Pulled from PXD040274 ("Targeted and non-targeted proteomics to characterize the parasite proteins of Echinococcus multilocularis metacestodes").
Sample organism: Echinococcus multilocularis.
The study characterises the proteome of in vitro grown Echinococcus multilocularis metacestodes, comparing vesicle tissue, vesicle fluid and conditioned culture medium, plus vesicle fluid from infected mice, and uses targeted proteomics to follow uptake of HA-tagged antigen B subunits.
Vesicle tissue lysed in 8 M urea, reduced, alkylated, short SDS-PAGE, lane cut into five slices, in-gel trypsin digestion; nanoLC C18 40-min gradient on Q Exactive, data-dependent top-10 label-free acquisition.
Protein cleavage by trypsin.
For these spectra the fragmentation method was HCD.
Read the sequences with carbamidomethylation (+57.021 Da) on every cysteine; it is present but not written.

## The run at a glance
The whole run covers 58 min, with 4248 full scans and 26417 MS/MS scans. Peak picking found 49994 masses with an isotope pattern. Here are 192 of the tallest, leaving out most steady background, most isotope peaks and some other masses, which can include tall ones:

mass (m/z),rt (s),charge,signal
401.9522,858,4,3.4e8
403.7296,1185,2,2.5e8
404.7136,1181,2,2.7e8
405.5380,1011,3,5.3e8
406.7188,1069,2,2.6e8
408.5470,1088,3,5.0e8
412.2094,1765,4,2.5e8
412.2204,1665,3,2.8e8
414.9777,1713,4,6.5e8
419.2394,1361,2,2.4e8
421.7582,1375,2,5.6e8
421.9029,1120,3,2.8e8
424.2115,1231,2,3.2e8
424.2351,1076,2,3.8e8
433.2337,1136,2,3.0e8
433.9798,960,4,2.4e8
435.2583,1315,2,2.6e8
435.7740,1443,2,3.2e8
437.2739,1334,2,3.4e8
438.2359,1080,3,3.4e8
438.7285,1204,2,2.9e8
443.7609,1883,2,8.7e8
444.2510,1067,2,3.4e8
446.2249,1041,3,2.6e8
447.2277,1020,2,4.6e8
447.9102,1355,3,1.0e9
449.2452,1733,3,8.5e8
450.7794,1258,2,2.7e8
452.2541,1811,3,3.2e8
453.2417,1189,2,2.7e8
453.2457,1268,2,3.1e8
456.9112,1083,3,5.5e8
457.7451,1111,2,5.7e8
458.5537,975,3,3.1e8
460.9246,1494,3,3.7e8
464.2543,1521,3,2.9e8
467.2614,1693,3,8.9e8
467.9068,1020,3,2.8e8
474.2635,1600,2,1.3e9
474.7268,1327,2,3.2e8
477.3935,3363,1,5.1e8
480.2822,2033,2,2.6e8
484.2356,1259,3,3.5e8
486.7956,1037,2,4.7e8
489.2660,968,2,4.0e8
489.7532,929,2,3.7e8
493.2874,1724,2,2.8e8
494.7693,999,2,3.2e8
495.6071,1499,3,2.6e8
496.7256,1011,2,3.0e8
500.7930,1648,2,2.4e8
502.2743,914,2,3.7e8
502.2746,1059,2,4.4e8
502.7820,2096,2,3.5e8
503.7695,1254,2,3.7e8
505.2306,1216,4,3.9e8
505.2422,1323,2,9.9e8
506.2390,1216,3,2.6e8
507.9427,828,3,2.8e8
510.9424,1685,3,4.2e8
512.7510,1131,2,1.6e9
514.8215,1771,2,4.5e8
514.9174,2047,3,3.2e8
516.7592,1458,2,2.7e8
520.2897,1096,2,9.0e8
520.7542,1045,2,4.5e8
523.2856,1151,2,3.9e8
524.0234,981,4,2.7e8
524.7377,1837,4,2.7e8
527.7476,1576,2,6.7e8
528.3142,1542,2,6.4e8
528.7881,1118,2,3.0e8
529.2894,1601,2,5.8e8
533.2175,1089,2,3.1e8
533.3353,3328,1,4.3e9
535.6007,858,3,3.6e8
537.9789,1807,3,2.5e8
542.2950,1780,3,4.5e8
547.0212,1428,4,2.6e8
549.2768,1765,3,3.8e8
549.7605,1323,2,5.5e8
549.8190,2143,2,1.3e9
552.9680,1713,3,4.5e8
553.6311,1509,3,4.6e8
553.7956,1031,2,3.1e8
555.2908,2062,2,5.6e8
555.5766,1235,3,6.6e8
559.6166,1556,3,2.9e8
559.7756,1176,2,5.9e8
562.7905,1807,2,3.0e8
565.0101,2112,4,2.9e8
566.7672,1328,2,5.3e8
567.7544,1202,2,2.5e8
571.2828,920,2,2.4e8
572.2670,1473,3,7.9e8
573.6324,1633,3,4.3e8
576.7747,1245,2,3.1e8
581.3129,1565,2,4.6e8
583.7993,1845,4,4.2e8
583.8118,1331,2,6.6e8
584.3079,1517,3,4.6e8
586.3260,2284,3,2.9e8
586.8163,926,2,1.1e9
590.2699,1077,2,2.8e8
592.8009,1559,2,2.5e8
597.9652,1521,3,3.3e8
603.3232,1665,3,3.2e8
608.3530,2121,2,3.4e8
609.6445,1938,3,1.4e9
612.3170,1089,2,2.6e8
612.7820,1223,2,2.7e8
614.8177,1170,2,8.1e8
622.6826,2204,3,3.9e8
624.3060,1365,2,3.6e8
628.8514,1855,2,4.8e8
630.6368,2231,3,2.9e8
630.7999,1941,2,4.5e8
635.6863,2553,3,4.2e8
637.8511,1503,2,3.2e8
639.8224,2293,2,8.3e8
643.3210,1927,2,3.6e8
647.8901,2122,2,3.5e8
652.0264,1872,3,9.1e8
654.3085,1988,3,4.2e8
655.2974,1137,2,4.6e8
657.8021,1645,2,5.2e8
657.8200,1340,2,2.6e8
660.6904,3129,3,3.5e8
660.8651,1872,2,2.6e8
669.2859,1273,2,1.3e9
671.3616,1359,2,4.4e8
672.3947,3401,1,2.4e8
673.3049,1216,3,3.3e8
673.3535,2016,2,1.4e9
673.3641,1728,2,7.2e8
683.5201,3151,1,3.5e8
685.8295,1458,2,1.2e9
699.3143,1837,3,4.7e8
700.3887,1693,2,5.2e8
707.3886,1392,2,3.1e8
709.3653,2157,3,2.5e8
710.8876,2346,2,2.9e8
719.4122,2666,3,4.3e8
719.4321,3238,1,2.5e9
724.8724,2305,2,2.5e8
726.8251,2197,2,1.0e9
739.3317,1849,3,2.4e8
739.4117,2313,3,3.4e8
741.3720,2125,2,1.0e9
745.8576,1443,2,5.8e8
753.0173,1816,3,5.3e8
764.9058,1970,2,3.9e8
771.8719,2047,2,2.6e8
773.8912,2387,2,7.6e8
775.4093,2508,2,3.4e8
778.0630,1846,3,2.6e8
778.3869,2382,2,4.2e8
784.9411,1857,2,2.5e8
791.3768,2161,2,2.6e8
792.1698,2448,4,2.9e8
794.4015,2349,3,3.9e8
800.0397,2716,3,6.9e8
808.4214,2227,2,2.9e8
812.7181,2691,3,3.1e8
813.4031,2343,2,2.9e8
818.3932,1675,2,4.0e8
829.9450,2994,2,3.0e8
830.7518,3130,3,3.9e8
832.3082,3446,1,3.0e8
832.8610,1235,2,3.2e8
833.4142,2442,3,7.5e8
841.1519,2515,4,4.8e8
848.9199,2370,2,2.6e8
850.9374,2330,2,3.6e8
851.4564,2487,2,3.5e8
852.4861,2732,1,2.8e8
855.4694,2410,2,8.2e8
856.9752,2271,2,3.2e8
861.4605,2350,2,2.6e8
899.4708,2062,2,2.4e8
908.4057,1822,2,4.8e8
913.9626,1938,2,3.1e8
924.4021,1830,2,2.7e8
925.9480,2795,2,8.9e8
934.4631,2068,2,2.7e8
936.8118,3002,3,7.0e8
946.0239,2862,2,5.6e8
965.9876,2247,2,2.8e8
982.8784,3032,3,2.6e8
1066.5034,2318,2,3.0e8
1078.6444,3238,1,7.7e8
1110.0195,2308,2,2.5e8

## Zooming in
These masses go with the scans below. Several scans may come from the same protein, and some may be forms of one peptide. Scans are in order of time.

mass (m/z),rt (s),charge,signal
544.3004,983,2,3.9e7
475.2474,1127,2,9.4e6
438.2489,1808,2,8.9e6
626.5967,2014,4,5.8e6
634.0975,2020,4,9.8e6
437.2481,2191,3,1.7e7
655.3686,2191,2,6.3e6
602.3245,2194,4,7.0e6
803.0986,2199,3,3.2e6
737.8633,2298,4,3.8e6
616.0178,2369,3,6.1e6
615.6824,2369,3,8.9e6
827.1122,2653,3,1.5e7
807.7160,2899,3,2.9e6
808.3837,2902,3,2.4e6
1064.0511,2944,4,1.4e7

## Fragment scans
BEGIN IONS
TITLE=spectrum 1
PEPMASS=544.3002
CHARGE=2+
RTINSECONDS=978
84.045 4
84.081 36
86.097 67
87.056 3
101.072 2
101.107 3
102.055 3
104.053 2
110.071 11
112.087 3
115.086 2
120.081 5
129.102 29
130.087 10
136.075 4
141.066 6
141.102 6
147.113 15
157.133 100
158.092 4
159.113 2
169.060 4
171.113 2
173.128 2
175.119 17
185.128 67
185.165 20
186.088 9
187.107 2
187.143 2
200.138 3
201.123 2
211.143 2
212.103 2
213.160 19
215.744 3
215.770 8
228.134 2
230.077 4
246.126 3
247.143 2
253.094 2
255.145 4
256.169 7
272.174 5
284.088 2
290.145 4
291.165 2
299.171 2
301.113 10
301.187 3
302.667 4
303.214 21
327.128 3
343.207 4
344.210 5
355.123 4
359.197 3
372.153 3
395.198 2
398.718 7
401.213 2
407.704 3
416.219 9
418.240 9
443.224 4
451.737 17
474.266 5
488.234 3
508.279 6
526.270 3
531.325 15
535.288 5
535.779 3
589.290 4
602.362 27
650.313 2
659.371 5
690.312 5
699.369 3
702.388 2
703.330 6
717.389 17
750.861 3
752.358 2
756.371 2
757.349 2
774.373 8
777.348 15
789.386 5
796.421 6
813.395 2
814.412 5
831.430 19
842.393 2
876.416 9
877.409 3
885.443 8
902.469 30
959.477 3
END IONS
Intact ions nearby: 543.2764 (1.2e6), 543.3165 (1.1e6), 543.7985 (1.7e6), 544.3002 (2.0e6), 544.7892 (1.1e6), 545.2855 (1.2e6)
Marked peaks: immonium K-NH3 at 84.081 | immonium L/I at 86.097 | immonium N at 87.056 | immonium K at 101.107 | immonium R-NH3 at 112.087 | y1-H2O at 129.102 | y1-NH3 at 130.087 | y1 at 147.113 | a2 at 157.133 | internal-AN-CO at 158.092 | b2 at 185.128 | internal-AN at 186.088 | internal-ND at 230.077 | b3 at 256.169 | internal-LAN at 299.171 | internal-AND at 301.113 | y2 at 303.214 | y6++ at 359.197 | internal-ANDA at 372.153 | y3-NH3 at 401.213 | y7-NH3++ at 407.704 | y7++ at 416.219 | y3 at 418.240 | y8-NH3++ at 443.224 | y8++ at 451.737 | y9++ at 508.279 | y4 at 531.325 | precursor-NH3++ at 535.288 | y5 at 602.362 | y6 at 717.389 | y7-NH3 at 814.412 | y7 at 831.430 | y8-NH3 at 885.443 | y8 at 902.469
Rank 1: ALANDAIDRK isolated at M+1, fairly high, 90%

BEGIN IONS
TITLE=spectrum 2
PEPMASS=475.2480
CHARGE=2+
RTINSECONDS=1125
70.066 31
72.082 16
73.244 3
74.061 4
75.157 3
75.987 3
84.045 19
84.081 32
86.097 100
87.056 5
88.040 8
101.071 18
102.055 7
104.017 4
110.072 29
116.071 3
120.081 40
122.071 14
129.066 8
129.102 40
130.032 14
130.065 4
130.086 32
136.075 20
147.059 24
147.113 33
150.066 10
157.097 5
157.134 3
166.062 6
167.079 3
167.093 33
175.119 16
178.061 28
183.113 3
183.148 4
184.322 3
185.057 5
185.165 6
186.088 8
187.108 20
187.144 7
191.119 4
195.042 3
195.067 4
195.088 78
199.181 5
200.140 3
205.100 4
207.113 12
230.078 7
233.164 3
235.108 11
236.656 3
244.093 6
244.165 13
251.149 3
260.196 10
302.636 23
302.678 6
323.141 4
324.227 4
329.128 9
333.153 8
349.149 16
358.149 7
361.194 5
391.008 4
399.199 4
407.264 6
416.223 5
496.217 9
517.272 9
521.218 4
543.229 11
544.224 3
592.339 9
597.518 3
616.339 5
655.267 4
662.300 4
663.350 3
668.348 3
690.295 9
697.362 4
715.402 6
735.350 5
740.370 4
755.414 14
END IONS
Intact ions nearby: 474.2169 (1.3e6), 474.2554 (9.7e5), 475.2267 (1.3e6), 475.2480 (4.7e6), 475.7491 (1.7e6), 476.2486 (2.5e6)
Marked peaks: immonium Q-NH3 at 84.045 | immonium K-NH3 at 84.081 | immonium L/I at 86.097 | immonium Q at 101.071 | immonium H at 110.072 | immonium F at 120.081 | y1-H2O at 129.102 | y1-NH3 at 130.086 | immonium Y at 136.075 | y1 at 147.113 | a2 at 167.093 | internal-GQ at 186.088 | b2 at 195.088 | y2 at 260.196 | internal-GQF at 333.153 | internal-YGQ at 349.149 | b3 at 358.149 | y3 at 407.264 | internal-YGQF at 496.217 | b5 at 543.229 | y5 at 592.339 | a6 at 662.300 | b6 at 690.295 | y6 at 755.414
Rank 1: GHYGQFIK, high, 99%

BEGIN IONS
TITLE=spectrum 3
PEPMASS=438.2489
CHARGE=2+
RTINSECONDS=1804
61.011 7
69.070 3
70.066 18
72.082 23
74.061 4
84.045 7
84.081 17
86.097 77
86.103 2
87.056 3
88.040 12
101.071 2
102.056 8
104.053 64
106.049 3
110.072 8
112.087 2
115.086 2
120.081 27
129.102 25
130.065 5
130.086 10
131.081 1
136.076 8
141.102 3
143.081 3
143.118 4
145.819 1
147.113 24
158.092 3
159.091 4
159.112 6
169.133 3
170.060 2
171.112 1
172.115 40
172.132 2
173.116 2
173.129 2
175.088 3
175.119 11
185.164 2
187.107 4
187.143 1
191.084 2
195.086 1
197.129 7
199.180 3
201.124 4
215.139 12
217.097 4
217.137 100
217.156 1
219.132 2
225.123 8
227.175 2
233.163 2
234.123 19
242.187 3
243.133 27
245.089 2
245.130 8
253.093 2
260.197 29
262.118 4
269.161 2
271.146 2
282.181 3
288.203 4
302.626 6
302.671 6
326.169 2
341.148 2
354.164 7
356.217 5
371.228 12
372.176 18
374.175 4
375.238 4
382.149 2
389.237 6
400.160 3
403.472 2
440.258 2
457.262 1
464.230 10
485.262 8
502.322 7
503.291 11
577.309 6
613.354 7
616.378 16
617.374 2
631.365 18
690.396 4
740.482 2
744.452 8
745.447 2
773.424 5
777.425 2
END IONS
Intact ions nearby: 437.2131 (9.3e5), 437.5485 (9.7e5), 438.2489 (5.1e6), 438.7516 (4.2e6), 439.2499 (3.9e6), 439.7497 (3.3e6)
Marked peaks: immonium E-H2O at 84.045 | immonium K-NH3 at 84.081 | immonium L/I at 86.097 | immonium E at 102.056 | immonium M at 104.053 | y1-H2O at 129.102 | y1-NH3 at 130.086 | y1 at 147.113 | internal-IE-CO at 215.139 | a2 at 217.137 | internal-IE-H2O at 225.123 | y2-H2O at 242.187 | internal-IE at 243.133 | b2 at 245.130 | y2 at 260.197 | internal-EIE-H2O at 354.164 | internal-IEI at 356.217 | y3-H2O at 371.228 | internal-EIE at 372.176 | b3 at 374.175 | y3 at 389.237 | internal-IEIE at 485.262 | y4 at 502.322 | y5-H2O at 613.354 | y5 at 631.365 | y6 at 744.452
Rank 1: MIEIEIK, high, 99%

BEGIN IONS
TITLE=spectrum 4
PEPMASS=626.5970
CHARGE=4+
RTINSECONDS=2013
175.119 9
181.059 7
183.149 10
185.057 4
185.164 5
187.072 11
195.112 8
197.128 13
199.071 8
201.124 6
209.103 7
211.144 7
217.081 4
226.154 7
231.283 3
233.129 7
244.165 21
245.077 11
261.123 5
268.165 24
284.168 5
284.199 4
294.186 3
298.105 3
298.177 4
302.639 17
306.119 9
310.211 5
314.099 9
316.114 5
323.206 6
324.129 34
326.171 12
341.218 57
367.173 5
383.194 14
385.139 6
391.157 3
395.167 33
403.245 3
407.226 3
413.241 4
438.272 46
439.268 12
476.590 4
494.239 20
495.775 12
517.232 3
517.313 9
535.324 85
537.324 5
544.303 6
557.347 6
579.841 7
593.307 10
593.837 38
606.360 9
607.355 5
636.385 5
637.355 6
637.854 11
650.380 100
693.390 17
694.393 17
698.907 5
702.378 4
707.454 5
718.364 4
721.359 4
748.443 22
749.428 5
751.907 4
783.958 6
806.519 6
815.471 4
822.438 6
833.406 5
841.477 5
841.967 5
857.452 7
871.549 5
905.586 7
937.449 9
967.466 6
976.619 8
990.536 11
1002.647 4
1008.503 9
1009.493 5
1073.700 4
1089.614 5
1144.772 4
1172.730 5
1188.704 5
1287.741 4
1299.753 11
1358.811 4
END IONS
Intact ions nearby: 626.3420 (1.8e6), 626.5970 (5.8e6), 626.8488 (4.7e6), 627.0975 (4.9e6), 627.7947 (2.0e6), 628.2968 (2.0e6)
Marked peaks: internal-LP-CO at 183.149 | b2 at 187.072 | internal-PP at 195.112 | internal-PV at 197.128 | internal-ES-H2O at 199.071 | internal-AH at 209.103 | internal-LP at 211.144 | internal-ES at 217.081 | y2-H2O at 226.154 | y2 at 244.165 | internal-DE at 245.077 | y5++ at 268.165 | internal-ADE-H2O at 298.105 | b3-H2O at 306.119 | internal-PVL at 310.211 | internal-ADE at 316.114 | y3-H2O at 323.206 | b3 at 324.129 | y3 at 341.218 | a4 at 367.173 | internal-PVAD at 383.194 | b4 at 395.167 | y4 at 438.272 | b5 at 494.239 | b9++ at 495.775 | y5 at 535.324 | b10++ at 544.303 | b6 at 593.307 | b11++ at 593.837 | y6 at 606.360 | b12++ at 650.380 | y7 at 693.390 | b13++ at 698.907 | b7 at 721.359 | b14++ at 748.443 | b15++ at 783.958 | y8 at 822.438 | b16++ at 841.477 | y9 at 937.449 | b9 at 990.536 | y10 at 1008.503 | b12 at 1299.753
Rank 1: DAHAVVQLRPVLPVADESAPPPPK, high, 99%

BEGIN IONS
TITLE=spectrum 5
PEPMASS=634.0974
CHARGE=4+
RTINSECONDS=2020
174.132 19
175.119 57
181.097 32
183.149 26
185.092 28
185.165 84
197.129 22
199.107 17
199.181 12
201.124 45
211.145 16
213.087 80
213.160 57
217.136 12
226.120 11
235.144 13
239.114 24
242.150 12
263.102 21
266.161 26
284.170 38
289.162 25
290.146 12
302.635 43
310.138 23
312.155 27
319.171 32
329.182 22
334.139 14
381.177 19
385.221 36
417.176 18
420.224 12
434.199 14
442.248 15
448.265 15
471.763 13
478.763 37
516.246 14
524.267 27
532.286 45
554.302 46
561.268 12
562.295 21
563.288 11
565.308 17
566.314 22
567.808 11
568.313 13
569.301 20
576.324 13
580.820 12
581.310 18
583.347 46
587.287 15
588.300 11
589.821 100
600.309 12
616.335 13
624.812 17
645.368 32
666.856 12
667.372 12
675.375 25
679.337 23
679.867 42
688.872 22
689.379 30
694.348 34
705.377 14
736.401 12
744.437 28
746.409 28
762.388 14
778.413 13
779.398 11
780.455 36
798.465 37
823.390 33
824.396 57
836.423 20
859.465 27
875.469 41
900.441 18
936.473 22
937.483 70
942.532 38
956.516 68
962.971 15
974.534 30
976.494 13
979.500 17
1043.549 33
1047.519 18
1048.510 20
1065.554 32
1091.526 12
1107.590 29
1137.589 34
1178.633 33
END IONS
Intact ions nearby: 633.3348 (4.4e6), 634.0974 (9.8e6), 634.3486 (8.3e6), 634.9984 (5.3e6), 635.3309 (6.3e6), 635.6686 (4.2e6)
Marked peaks: y2-H2O at 266.161 | y2 at 284.170 | internal-PPD at 310.138 | internal-PDV at 312.155 | internal-PPDA at 381.177 | y3 at 385.221 | b8++ at 448.265 | y8++ at 478.763 | y4 at 532.286 | b10++ at 554.302 | b11-H2O++ at 580.820 | b11-NH3++ at 581.310 | b11++ at 589.821 | y5 at 645.368 | b13-H2O++ at 679.867 | b13++ at 688.872 | b13++ 13C at 689.379 | b14-H2O++ at 736.401 | y6 at 744.437 | y14-NH3++ at 762.388 | b7-H2O at 780.455 | b7 at 798.465 | y7 at 859.465 | y8 at 956.516 | y9 at 1043.549 | b10 at 1107.590 | b11 at 1178.633
Rank 1: KMLRPATPPDAPTLSPDVLFTHK isolated at M+1, high, 99%

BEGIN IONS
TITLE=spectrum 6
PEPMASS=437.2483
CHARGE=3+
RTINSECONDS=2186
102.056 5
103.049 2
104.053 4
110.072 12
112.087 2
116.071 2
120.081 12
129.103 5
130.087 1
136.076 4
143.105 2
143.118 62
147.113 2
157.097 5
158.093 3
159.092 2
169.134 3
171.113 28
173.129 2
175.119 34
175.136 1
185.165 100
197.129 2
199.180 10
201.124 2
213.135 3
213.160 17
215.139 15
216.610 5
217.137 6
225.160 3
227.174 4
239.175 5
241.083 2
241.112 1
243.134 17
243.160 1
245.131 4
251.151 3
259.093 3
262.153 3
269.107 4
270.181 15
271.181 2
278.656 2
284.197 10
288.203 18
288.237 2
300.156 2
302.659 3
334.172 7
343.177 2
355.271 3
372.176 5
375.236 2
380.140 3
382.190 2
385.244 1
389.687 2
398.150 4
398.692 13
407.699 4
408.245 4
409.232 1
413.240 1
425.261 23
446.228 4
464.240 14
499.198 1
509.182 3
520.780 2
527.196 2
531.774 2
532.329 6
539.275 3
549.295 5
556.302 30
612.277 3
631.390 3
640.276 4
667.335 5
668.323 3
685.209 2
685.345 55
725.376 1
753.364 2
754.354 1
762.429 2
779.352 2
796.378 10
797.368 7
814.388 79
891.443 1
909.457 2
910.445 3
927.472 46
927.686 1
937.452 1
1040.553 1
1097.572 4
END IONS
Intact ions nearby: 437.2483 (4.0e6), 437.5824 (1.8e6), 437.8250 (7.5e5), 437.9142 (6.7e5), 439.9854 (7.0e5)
Marked peaks: immonium E at 102.056 | immonium M at 104.053 | immonium H at 110.072 | immonium R-NH3 at 112.087 | internal-VG-CO at 129.103 | internal-GL-CO at 143.118 | internal-VG at 157.097 | y1-NH3 at 158.093 | internal-GL at 171.113 | y1 at 175.119 | a2 at 185.165 | internal-LL-CO at 199.180 | y3++ at 213.135 | b2 at 213.160 | internal-LE-CO at 215.139 | internal-LL at 227.174 | internal-EE-H2O at 241.083 | internal-MH-CO at 241.112 | internal-LE at 243.134 | internal-HL at 251.151 | internal-EE at 259.093 | internal-MH at 269.107 | b3 at 270.181 | y4++ at 278.656 | internal-GLL at 284.197 | y2 at 288.203 | y5-H2O++ at 334.172 | y5++ at 343.177 | internal-LEE at 372.176 | internal-EMH-H2O at 380.140 | internal-MHL at 382.190 | internal-EMH at 398.150 | y6-H2O++ at 398.692 | y6++ at 407.699 | internal-GLLE at 413.240 | y3 at 425.261 | y7++ at 464.240 | y8++ at 520.780 | internal-EEMH at 527.196 | y4-NH3 at 539.275 | y9++ at 549.295 | y4 at 556.302 | y5-H2O at 667.335 | y5-NH3 at 668.323 | y5 at 685.345 | y6-H2O at 796.378 | y6-NH3 at 797.368 | y6 at 814.388 | y7-H2O at 909.457 | y7-NH3 at 910.445 | y7 at 927.472 | y8 at 1040.553 | y9 at 1097.572
Rank 1: IVGLLEEMHLR, high, 99%

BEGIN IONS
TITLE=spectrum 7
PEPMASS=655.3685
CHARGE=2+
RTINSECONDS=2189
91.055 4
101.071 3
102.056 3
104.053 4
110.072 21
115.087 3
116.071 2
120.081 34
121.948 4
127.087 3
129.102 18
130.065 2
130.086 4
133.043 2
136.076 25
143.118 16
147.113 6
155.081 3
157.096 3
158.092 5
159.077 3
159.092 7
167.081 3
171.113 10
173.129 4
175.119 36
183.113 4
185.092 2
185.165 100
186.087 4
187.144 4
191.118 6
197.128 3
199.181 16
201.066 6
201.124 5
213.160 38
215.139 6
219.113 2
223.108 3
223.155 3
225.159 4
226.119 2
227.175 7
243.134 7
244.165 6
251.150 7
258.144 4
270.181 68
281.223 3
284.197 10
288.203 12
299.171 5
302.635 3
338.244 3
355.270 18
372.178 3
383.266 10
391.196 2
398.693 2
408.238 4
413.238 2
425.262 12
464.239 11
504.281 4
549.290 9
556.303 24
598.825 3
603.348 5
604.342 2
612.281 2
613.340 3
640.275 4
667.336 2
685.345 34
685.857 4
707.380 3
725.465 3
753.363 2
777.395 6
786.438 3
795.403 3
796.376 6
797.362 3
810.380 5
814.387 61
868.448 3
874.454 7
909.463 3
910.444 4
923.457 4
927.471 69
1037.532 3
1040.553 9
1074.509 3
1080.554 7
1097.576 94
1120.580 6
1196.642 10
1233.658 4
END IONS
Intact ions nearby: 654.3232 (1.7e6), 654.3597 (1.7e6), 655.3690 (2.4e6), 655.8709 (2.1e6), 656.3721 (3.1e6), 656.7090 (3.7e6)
Same neutral mass as scan 6, in a different charge state and at about the same time. Shared peaks include that scan's y4, y5, y6, y7, y7++, y8, y9 and y9++.
Marked peaks: immonium E at 102.056 | immonium M at 104.053 | immonium H at 110.072 | internal-VG-CO at 129.102 | internal-GL-CO at 143.118 | internal-VG at 157.096 | y1-NH3 at 158.092 | internal-GL at 171.113 | y1 at 175.119 | a2 at 185.165 | internal-LL-CO at 199.181 | b2 at 213.160 | internal-LE-CO at 215.139 | internal-HL-CO at 223.155 | internal-LL at 227.175 | internal-LE at 243.134 | internal-HL at 251.150 | b3 at 270.181 | internal-GLL at 284.197 | y2 at 288.203 | a4 at 355.270 | internal-LEE at 372.178 | b4 at 383.266 | y6-H2O++ at 398.693 | y3-NH3 at 408.238 | internal-GLLE at 413.238 | y3 at 425.262 | y7++ at 464.239 | y9++ at 549.290 | y4 at 556.303 | y10++ at 598.825 | y5-H2O at 667.336 | y5 at 685.345 | y6-H2O at 796.376 | y6-NH3 at 797.362 | y6 at 814.387 | y7-H2O at 909.463 | y7-NH3 at 910.444 | y7 at 927.471 | y8 at 1040.553 | y9-NH3 at 1080.554 | y9 at 1097.576 | y10 at 1196.642
Rank 1: IVGLLEEMHLR, high, 99%

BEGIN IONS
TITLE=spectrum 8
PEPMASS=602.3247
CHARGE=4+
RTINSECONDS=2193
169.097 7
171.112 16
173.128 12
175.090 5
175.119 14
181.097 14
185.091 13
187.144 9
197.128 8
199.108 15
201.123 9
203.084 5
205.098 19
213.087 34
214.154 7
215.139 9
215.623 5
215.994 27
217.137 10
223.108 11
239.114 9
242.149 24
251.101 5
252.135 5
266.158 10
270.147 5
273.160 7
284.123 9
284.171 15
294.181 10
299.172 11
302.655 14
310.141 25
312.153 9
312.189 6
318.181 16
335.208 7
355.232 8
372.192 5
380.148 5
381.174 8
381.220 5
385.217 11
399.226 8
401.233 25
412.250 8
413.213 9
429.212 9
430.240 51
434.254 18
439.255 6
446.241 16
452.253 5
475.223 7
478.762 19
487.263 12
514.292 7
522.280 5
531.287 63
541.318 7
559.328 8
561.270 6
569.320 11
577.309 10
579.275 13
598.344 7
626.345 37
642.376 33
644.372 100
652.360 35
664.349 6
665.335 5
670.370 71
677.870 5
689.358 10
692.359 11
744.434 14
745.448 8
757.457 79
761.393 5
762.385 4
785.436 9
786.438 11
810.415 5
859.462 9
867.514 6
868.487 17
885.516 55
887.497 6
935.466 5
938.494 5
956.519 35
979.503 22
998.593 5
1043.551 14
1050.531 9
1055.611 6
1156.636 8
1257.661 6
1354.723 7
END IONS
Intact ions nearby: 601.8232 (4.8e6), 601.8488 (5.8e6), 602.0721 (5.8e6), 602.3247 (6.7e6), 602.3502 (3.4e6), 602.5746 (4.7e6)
Marked peaks: b3++ at 201.123 | a2 at 217.137 | internal-PAT-H2O at 252.135 | y2-H2O at 266.158 | internal-PAT at 270.147 | internal-PDA at 284.123 | y2 at 284.171 | internal-PTL-H2O at 294.181 | internal-PPD at 310.141 | internal-PDV at 312.153 | internal-PTL at 312.189 | internal-PPDA at 381.174 | y3 at 385.217 | internal-PTLS at 399.226 | b3 at 401.233 | y7++ at 430.240 | y12+++ at 452.253 | y8++ at 478.762 | y9++ at 522.280 | b5 at 569.320 | internal-PATPPD at 579.275 | a6 at 642.376 | b6-H2O at 652.360 | b6 at 670.370 | y12++ at 677.870 | y6 at 744.434 | y14-NH3++ at 762.385 | y15-H2O++ at 810.415 | y7 at 859.462 | y8-H2O at 938.494 | y8 at 956.519 | b9 at 979.503 | y9 at 1043.551 | b10 at 1050.531 | y10 at 1156.636 | y11 at 1257.661 | y12 at 1354.723
Rank 1: MLRPATPPDAPTLSPDVLFTHK isolated at M+2, high, 99%

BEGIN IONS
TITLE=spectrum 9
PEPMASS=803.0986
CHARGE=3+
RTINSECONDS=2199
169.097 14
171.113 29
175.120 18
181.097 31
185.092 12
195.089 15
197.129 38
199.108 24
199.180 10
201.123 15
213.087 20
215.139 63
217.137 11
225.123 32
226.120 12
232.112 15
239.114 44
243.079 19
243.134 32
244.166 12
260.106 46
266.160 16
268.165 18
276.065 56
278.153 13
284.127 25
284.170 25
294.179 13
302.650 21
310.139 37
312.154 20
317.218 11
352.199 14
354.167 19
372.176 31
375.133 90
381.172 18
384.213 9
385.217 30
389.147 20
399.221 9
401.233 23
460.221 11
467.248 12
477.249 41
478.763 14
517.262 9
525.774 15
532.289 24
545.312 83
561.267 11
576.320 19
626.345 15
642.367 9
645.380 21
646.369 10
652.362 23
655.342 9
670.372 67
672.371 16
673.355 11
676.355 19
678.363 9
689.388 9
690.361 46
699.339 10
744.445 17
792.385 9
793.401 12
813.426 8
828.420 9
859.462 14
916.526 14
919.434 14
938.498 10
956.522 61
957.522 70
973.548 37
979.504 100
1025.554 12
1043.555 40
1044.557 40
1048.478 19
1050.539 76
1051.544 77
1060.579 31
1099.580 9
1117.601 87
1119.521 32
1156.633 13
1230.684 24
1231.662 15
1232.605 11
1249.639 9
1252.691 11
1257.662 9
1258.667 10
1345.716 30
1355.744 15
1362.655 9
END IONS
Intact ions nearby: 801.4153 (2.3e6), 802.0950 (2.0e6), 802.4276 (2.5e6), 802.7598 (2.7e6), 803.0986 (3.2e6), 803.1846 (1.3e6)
Marked peaks: b3++ at 201.123 | a2 at 217.137 | y2-H2O at 266.160 | y2 at 284.170 | internal-PPD at 310.139 | internal-PDV at 312.154 | b7++ at 384.213 | y3 at 385.217 | b3 at 401.233 | y8++ at 478.763 | b10-NH3++ at 517.262 | b10++ at 525.774 | y4 at 532.289 | y5 at 645.380 | b6-H2O at 652.362 | b6 at 670.372 | b13-H2O++ at 672.371 | internal-PDVLFT at 673.355 | y6 at 744.445 | y7 at 859.462 | y8-H2O at 938.498 | y8 at 956.522 | y8 13C at 957.522 | b9 at 979.504 | y9-H2O at 1025.554 | y9 at 1043.555 | y9 13C at 1044.557 | b10 at 1050.539 | b10 13C at 1051.544 | y10 at 1156.633
Rank 1: MLRPATPPDAPTLSPDVLFTHK isolated at M+3, high, 99%

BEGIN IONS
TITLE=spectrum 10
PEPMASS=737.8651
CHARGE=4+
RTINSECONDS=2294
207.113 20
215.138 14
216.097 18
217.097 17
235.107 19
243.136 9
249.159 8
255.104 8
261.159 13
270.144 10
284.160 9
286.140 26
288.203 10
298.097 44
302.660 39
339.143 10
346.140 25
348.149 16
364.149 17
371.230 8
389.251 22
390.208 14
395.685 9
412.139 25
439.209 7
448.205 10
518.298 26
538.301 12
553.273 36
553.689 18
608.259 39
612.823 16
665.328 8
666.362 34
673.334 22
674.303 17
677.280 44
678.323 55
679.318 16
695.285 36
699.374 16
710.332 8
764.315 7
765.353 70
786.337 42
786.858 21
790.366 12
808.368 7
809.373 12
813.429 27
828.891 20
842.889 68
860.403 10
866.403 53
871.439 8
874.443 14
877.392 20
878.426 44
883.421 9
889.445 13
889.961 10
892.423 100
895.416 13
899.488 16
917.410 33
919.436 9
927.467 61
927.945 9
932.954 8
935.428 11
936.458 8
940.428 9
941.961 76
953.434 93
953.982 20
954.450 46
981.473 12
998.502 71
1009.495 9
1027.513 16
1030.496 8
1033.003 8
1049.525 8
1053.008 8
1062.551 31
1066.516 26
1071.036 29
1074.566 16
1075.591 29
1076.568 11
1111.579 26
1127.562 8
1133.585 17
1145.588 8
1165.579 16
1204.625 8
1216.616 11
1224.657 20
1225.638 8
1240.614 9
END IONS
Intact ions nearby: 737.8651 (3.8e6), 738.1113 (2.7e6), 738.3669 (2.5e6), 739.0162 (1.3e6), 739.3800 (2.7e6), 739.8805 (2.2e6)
Marked peaks: internal-SF-CO at 207.113 | internal-TI at 215.138 | internal-SF-H2O at 217.097 | internal-SF at 235.107 | b5++ at 255.104 | internal-PVS at 284.160 | y2 at 288.203 | b2 at 298.097 | b7-H2O++ at 339.143 | internal-SFE-H2O at 346.140 | b7++ at 348.149 | internal-SFE at 364.149 | y3 at 389.251 | b8-H2O++ at 395.685 | b4 at 412.139 | b9-H2O++ at 439.209 | b9++ at 448.205 | y4 at 518.298 | b6 at 608.259 | b7-H2O at 677.280 | y5 at 678.323 | b7 at 695.285 | y6 at 765.353 | b14++ at 786.337 | b8-H2O at 790.366 | b8 at 808.368 | b15++ at 842.889 | y7 at 866.403 | b9-H2O at 877.392 | b16-H2O++ at 883.421 | y15++ at 889.445 | b16++ at 892.423 | b9 at 895.416 | b17-H2O++ at 932.954 | y8-H2O at 935.428 | b17++ at 941.961 | y8 at 953.434 | y16++ at 953.982 | b18++ at 998.502 | y17++ at 1027.513 | b19-H2O++ at 1033.003 | y9 at 1066.516 | y18++ at 1071.036 | y19++ at 1127.562 | y10 at 1165.579
Rank 1: HCGGPVSLSFEEDRLVVLSTSCETIR, high, 99%

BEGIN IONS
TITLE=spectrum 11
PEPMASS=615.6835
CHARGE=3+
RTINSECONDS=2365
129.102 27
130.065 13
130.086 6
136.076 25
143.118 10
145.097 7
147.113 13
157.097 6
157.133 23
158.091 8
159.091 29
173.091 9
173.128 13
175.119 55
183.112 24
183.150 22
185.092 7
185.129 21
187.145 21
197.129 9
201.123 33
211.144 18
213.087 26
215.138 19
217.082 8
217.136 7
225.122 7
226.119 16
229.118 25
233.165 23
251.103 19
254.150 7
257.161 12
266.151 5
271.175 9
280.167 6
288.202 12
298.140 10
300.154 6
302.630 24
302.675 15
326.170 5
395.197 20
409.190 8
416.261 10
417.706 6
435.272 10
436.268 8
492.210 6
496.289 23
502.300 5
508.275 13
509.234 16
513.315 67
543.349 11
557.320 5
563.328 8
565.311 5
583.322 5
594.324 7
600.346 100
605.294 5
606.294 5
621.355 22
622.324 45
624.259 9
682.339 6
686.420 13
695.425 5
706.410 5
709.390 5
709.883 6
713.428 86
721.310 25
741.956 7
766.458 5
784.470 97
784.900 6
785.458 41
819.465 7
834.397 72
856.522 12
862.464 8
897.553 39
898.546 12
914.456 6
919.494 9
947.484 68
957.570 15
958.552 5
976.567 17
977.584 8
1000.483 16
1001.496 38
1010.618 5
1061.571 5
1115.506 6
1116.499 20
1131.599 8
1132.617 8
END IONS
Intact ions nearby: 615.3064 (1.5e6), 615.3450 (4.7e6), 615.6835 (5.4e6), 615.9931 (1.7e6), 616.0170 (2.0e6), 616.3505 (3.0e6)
Marked peaks: internal-SP-CO at 157.097 | internal-LA-CO at 157.133 | y1-NH3 at 158.091 | internal-LS-CO at 173.128 | y1 at 175.119 | internal-LS-H2O at 183.112 | a2 at 183.150 | internal-SP at 185.092 | internal-LA at 185.129 | internal-LS at 201.123 | b2 at 211.144 | internal-PD at 213.087 | internal-PQ at 226.119 | internal-DI at 229.118 | y4++ at 257.161 | internal-PPA at 266.151 | y2-NH3 at 271.175 | y2 at 288.202 | internal-PAE at 298.140 | internal-PDI at 326.170 | y3 at 416.261 | y4-NH3 at 496.289 | b5 at 508.275 | internal-PPAEN at 509.234 | y4 at 513.315 | y10++ at 563.328 | y5-NH3 at 583.322 | a6 at 594.324 | y5 at 600.346 | b6-NH3 at 605.294 | b6-NH3 13C at 606.294 | b6 at 622.324 | internal-PAENPD at 624.259 | y6-H2O at 695.425 | y6 at 713.428 | y7-H2O at 766.458 | y7 at 784.470 | b8 at 834.397 | y8 at 897.553 | b9 at 947.484 | b11 at 1131.599
Rank 1: LPPAENPDILALSPQLR isolated at M+1, high, 99%

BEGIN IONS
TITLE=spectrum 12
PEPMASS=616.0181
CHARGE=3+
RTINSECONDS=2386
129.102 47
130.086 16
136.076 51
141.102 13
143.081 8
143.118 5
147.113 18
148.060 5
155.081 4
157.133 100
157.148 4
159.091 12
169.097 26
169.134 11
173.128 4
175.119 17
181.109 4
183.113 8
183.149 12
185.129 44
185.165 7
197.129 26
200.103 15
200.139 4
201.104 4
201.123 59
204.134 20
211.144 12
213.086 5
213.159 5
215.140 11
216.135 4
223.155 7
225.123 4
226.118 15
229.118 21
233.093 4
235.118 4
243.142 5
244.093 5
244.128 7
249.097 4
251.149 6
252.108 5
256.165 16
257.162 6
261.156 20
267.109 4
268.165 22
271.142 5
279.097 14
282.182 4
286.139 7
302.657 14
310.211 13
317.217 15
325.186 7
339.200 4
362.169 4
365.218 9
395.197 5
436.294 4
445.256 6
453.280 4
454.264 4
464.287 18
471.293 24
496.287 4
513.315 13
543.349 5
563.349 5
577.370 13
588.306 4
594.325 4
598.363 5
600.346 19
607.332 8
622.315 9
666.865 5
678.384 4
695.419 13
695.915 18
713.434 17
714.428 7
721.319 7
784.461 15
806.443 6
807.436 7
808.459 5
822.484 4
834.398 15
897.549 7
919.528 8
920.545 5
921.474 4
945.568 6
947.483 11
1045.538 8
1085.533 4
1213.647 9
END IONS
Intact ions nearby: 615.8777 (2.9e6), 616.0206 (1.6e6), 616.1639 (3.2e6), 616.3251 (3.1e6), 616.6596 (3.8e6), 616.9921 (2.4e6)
Marked peaks: y1 at 175.119 | a2 at 183.149 | b2 at 211.144 | y4++ at 257.162 | y4-NH3 at 496.287 | y4 at 513.315 | a6 at 594.325 | y5 at 600.346 | b6 at 622.315 | y6-H2O at 695.419 | y6 at 713.434 | y7 at 784.461 | b8 at 834.398 | y8 at 897.549 | b9 at 947.483
Rank 1: LPPAENPDILALSPQLR isolated at M+2, fairly high, 90%

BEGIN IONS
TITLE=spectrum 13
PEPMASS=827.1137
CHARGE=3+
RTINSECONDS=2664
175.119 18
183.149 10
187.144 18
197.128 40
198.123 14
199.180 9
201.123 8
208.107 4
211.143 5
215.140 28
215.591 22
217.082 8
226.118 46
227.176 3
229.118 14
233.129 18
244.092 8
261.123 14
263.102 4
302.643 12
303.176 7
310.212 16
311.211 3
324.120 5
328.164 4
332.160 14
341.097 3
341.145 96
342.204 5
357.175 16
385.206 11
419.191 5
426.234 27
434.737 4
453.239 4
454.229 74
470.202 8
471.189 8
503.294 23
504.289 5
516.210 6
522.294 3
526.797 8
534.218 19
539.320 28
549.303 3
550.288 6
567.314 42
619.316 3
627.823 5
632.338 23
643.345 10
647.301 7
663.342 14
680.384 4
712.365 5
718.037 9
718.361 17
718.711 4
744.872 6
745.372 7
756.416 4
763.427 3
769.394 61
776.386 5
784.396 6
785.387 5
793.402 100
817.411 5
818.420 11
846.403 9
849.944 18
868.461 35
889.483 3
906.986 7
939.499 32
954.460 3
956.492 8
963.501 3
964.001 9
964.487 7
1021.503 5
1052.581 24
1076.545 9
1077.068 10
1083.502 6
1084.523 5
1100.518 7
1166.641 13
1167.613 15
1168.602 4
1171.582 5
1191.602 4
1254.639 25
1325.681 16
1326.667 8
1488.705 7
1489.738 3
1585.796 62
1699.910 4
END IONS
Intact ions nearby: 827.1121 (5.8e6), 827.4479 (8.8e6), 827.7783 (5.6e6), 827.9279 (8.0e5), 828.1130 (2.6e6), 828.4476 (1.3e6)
Marked peaks: y1 at 175.119 | internal-IP-CO at 183.149 | a2 at 187.144 | b2-H2O at 197.128 | internal-PQ-CO at 198.123 | internal-LL-CO at 199.180 | internal-SI at 201.123 | internal-IP at 211.143 | b2 at 215.140 | internal-ES at 217.082 | internal-PQ at 226.118 | internal-LL at 227.176 | internal-DL at 229.118 | internal-PY-CO at 233.129 | internal-QD at 244.092 | internal-PY at 261.123 | y2 at 303.176 | b3-H2O at 310.212 | internal-PYA at 332.160 | internal-PQD at 341.145 | internal-DLL at 342.204 | internal-QDL at 357.175 | y6++ at 385.206 | internal-PYAS at 419.191 | y7++ at 434.737 | internal-IPQD at 454.229 | y4 at 503.294 | y9++ at 526.797 | internal-PYASD at 534.218 | internal-PQDLL at 567.314 | y11-NH3++ at 619.316 | y11++ at 627.823 | y5 at 632.338 | internal-PYASDL at 647.301 | y12++ at 663.342 | y19+++ at 718.037 | y13++ at 744.872 | y13++ 13C at 745.372 | b7-H2O at 763.427 | y6 at 769.394 | y14-H2O++ at 784.396 | y14++ at 793.402 | y15++ at 849.944 | y7 at 868.461 | y8 at 939.499 | y17++ at 964.001 | y9 at 1052.581 | y19++ at 1076.545 | y10 at 1167.613 | y11 at 1254.639 | y12 at 1325.681 | y14 at 1585.796
Rank 1: ITIPQDLLPYASDLAVHESIQR, high, 99%

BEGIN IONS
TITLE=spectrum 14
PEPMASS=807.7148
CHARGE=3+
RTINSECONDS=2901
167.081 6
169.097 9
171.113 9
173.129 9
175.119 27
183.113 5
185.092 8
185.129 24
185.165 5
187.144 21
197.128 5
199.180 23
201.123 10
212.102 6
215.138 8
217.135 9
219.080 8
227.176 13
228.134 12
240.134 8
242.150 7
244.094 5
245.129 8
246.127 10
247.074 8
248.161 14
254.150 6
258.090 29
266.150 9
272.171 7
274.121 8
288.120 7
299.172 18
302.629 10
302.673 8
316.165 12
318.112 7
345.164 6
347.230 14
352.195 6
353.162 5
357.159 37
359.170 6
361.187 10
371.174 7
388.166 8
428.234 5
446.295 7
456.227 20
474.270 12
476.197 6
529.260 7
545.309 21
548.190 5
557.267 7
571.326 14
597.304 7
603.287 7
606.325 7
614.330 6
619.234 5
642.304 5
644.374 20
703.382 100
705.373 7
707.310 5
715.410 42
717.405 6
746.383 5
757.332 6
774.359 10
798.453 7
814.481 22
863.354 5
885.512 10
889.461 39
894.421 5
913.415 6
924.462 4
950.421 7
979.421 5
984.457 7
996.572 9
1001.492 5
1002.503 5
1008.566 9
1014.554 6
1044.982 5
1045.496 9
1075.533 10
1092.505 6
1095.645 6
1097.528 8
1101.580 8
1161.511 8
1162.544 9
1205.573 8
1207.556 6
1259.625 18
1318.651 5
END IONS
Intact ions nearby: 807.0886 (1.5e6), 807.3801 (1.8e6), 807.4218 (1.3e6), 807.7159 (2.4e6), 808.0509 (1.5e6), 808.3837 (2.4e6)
Marked peaks: b2 at 185.129 | y4-NH3++ at 215.138 | y2 at 248.161 | b3 at 299.172 | internal-PFA at 316.165 | y3 at 347.230 | y6++ at 352.195 | internal-PSW-H2O at 353.162 | internal-PCV at 357.159 | internal-NPF at 359.170 | internal-PSW at 371.174 | internal-CLN at 388.166 | y4 at 446.295 | internal-PCVV at 456.227 | internal-PFAC at 476.197 | b6-NH3 at 597.304 | y5 at 606.325 | b6 at 614.330 | y6 at 703.382 | b7-NH3 at 757.332 | b7 at 774.359 | y7 at 889.461 | b9-NH3 at 984.457 | b9 at 1001.492 | b9 13C at 1002.503 | y8 at 1075.533 | b10 at 1161.511 | y10 at 1259.625
Rank 1: LANPFACLNCPSWWPCVVTK isolated at M+1, high, 98%

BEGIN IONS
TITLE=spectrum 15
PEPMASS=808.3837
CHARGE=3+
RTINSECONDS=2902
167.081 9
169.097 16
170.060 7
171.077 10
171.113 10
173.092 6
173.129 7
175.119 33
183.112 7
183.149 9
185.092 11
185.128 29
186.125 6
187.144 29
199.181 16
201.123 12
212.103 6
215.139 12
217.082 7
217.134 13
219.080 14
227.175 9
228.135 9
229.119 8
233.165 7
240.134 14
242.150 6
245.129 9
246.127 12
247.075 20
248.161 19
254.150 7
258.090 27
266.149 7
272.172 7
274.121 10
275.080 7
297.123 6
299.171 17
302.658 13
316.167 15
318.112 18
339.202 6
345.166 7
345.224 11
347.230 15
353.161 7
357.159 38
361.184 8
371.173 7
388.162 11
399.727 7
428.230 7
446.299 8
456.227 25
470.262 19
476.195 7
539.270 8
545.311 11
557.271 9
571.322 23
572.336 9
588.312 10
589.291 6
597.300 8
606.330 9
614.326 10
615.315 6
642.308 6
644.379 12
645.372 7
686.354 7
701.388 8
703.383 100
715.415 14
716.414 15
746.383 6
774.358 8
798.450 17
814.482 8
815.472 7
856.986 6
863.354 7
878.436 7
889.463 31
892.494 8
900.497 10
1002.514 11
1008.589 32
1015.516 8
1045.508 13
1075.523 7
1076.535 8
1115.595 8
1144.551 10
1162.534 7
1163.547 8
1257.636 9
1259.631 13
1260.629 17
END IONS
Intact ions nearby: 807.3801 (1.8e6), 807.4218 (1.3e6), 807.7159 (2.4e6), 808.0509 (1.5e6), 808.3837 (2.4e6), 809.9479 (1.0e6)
Marked peaks: b2 at 185.128 | y4-NH3++ at 215.139 | y2 at 248.161 | b3 at 299.171 | internal-PFA at 316.167 | y3 at 347.230 | internal-PSW-H2O at 353.161 | internal-PCV at 357.159 | internal-PSW at 371.173 | y4 at 446.299 | internal-PCVV at 456.227 | internal-PFAC at 476.195 | y5-H2O at 588.312 | b6-NH3 at 597.300 | y5 at 606.330 | b6 at 614.326 | y6-NH3 at 686.354 | y6 at 703.383 | b7 at 774.358 | y7 at 889.463 | y9-H2O at 1144.551 | y10 at 1259.631 | y10 13C at 1260.629
Rank 1: LANPFACLNCPSWWPCVVTK isolated at M+3, medium, 80% / LANPFACLN(+0.98)CPSWWPCVVTK isolated at M+2, very low, 15%
Deamidation and a 13C precursor both add about 1 Da.

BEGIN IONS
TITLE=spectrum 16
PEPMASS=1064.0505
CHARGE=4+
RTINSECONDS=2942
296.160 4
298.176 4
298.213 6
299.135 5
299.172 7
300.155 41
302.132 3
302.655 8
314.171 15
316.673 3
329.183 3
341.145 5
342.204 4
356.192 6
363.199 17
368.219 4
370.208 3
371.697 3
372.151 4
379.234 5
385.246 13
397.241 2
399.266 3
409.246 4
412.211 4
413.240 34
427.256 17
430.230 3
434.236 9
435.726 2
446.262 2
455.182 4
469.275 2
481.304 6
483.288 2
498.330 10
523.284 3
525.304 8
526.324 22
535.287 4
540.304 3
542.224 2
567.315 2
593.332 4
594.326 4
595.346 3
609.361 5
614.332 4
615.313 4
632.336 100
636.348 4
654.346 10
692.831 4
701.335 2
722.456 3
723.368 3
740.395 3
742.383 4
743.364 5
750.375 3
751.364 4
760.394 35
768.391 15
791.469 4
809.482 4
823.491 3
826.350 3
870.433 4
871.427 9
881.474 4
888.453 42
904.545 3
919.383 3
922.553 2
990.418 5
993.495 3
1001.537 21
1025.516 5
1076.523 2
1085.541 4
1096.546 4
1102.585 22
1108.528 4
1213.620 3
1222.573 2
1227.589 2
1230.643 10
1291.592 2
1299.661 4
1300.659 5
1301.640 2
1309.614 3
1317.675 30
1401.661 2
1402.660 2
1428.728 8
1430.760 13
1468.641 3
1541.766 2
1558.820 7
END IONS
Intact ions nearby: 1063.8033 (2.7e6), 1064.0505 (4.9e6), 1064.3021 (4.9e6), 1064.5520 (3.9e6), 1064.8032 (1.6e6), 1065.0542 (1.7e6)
Marked peaks: internal-EAL-H2O at 296.160 | internal-PVT at 298.176 | internal-ALL at 298.213 | internal-LAN at 299.172 | b3 at 300.155 | internal-EAL at 314.171 | y6++ at 316.673 | internal-TVQ at 329.183 | internal-ENP at 341.145 | internal-NLQ at 356.192 | y3 at 363.199 | internal-IQQ at 370.208 | y7-H2O++ at 371.697 | internal-QEN at 372.151 | a4 at 385.246 | internal-PVTV at 397.241 | b4 at 413.240 | internal-EALL at 427.256 | internal-ISQT at 430.230 | y4 at 434.236 | y8-H2O++ at 435.726 | internal-NLQI at 469.275 | a5 at 498.330 | internal-PVTVQ at 525.304 | b5 at 526.324 | y5 at 535.287 | internal-PQDNS at 542.224 | y6-H2O at 614.332 | y6-NH3 at 615.313 | y6 at 632.336 | internal-PVTVQE at 654.346 | y7-H2O at 742.383 | y7-NH3 at 743.364 | y7 at 760.394 | b8 at 823.491 | y8-NH3 at 871.427 | y8 at 888.453 | b9-H2O at 904.545 | b9 at 922.553 | y9 at 1001.537 | y10 at 1102.585 | y11-NH3 at 1213.620 | y11 at 1230.643 | y12-H2O at 1299.661 | y12-NH3 at 1300.659 | y12 at 1317.675 | y13 at 1430.760 | y14 at 1558.820
Rank 1: VEALLPVTVQENPQDNSFTEALANLQISQTIQQPTATSR isolated at M+1, medium, 80%

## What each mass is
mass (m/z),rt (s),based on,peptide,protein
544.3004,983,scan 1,ALANDAIDRK isolated at M+1,Protein disulfide-isomerase (A0A087VY02)
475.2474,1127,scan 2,GHYGQFIK,Fragile X mental retardation syndrome (A0A068Y0H2)
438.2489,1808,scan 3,MIEIEIK,Fragile X mental retardation syndrome (A0A068Y0H2)
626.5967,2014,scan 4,DAHAVVQLRPVLPVADESAPPPPK,Fragile X mental retardation syndrome (A0A068Y0H2)
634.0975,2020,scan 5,KMLRPATPPDAPTLSPDVLFTHK isolated at M+1,Fragile X mental retardation syndrome (A0A068Y0H2)
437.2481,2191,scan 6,IVGLLEEMHLR,Fragile X mental retardation syndrome (A0A068Y0H2)
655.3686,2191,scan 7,IVGLLEEMHLR,Fragile X mental retardation syndrome (A0A068Y0H2)
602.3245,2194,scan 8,MLRPATPPDAPTLSPDVLFTHK isolated at M+2,Fragile X mental retardation syndrome (A0A068Y0H2)
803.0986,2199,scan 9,MLRPATPPDAPTLSPDVLFTHK isolated at M+3,Fragile X mental retardation syndrome (A0A068Y0H2)
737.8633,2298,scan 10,HCGGPVSLSFEEDRLVVLSTSCETIR,Fragile X mental retardation syndrome (A0A068Y0H2)
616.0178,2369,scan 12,LPPAENPDILALSPQLR isolated at M+2,Fragile X mental retardation syndrome (A0A068Y0H2)
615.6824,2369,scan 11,LPPAENPDILALSPQLR isolated at M+1,Fragile X mental retardation syndrome (A0A068Y0H2)
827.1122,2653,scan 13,ITIPQDLLPYASDLAVHESIQR,Fragile X mental retardation syndrome (A0A068Y0H2)
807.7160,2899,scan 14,LANPFACLNCPSWWPCVVTK isolated at M+1,Fragile X mental retardation syndrome (A0A068Y0H2)
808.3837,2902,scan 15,LANPFACLNCPSWWPCVVTK isolated at M+3 (uncertain),Fragile X mental retardation syndrome (A0A068Y0H2)
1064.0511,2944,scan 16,VEALLPVTVQENPQDNSFTEALANLQISQTIQQPTATSR isolated at M+1 (uncertain),"Fragile X mental retardation syndrome (A0A068Y0H2), if the peptide is right"

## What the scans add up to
- Scans 2, 3, 4, 5, 6, 7, 8, 9, 10, 11, 12, 13, 14 and 15: 10 peptides of Fragile X mental retardation syndrome (EmuJ_000524600, A0A068Y0H2). These scans cover residues 1-15, 47-63, 103-122, 125-148 and 167-248 of its 739 residues. Scan 16 may belong here too.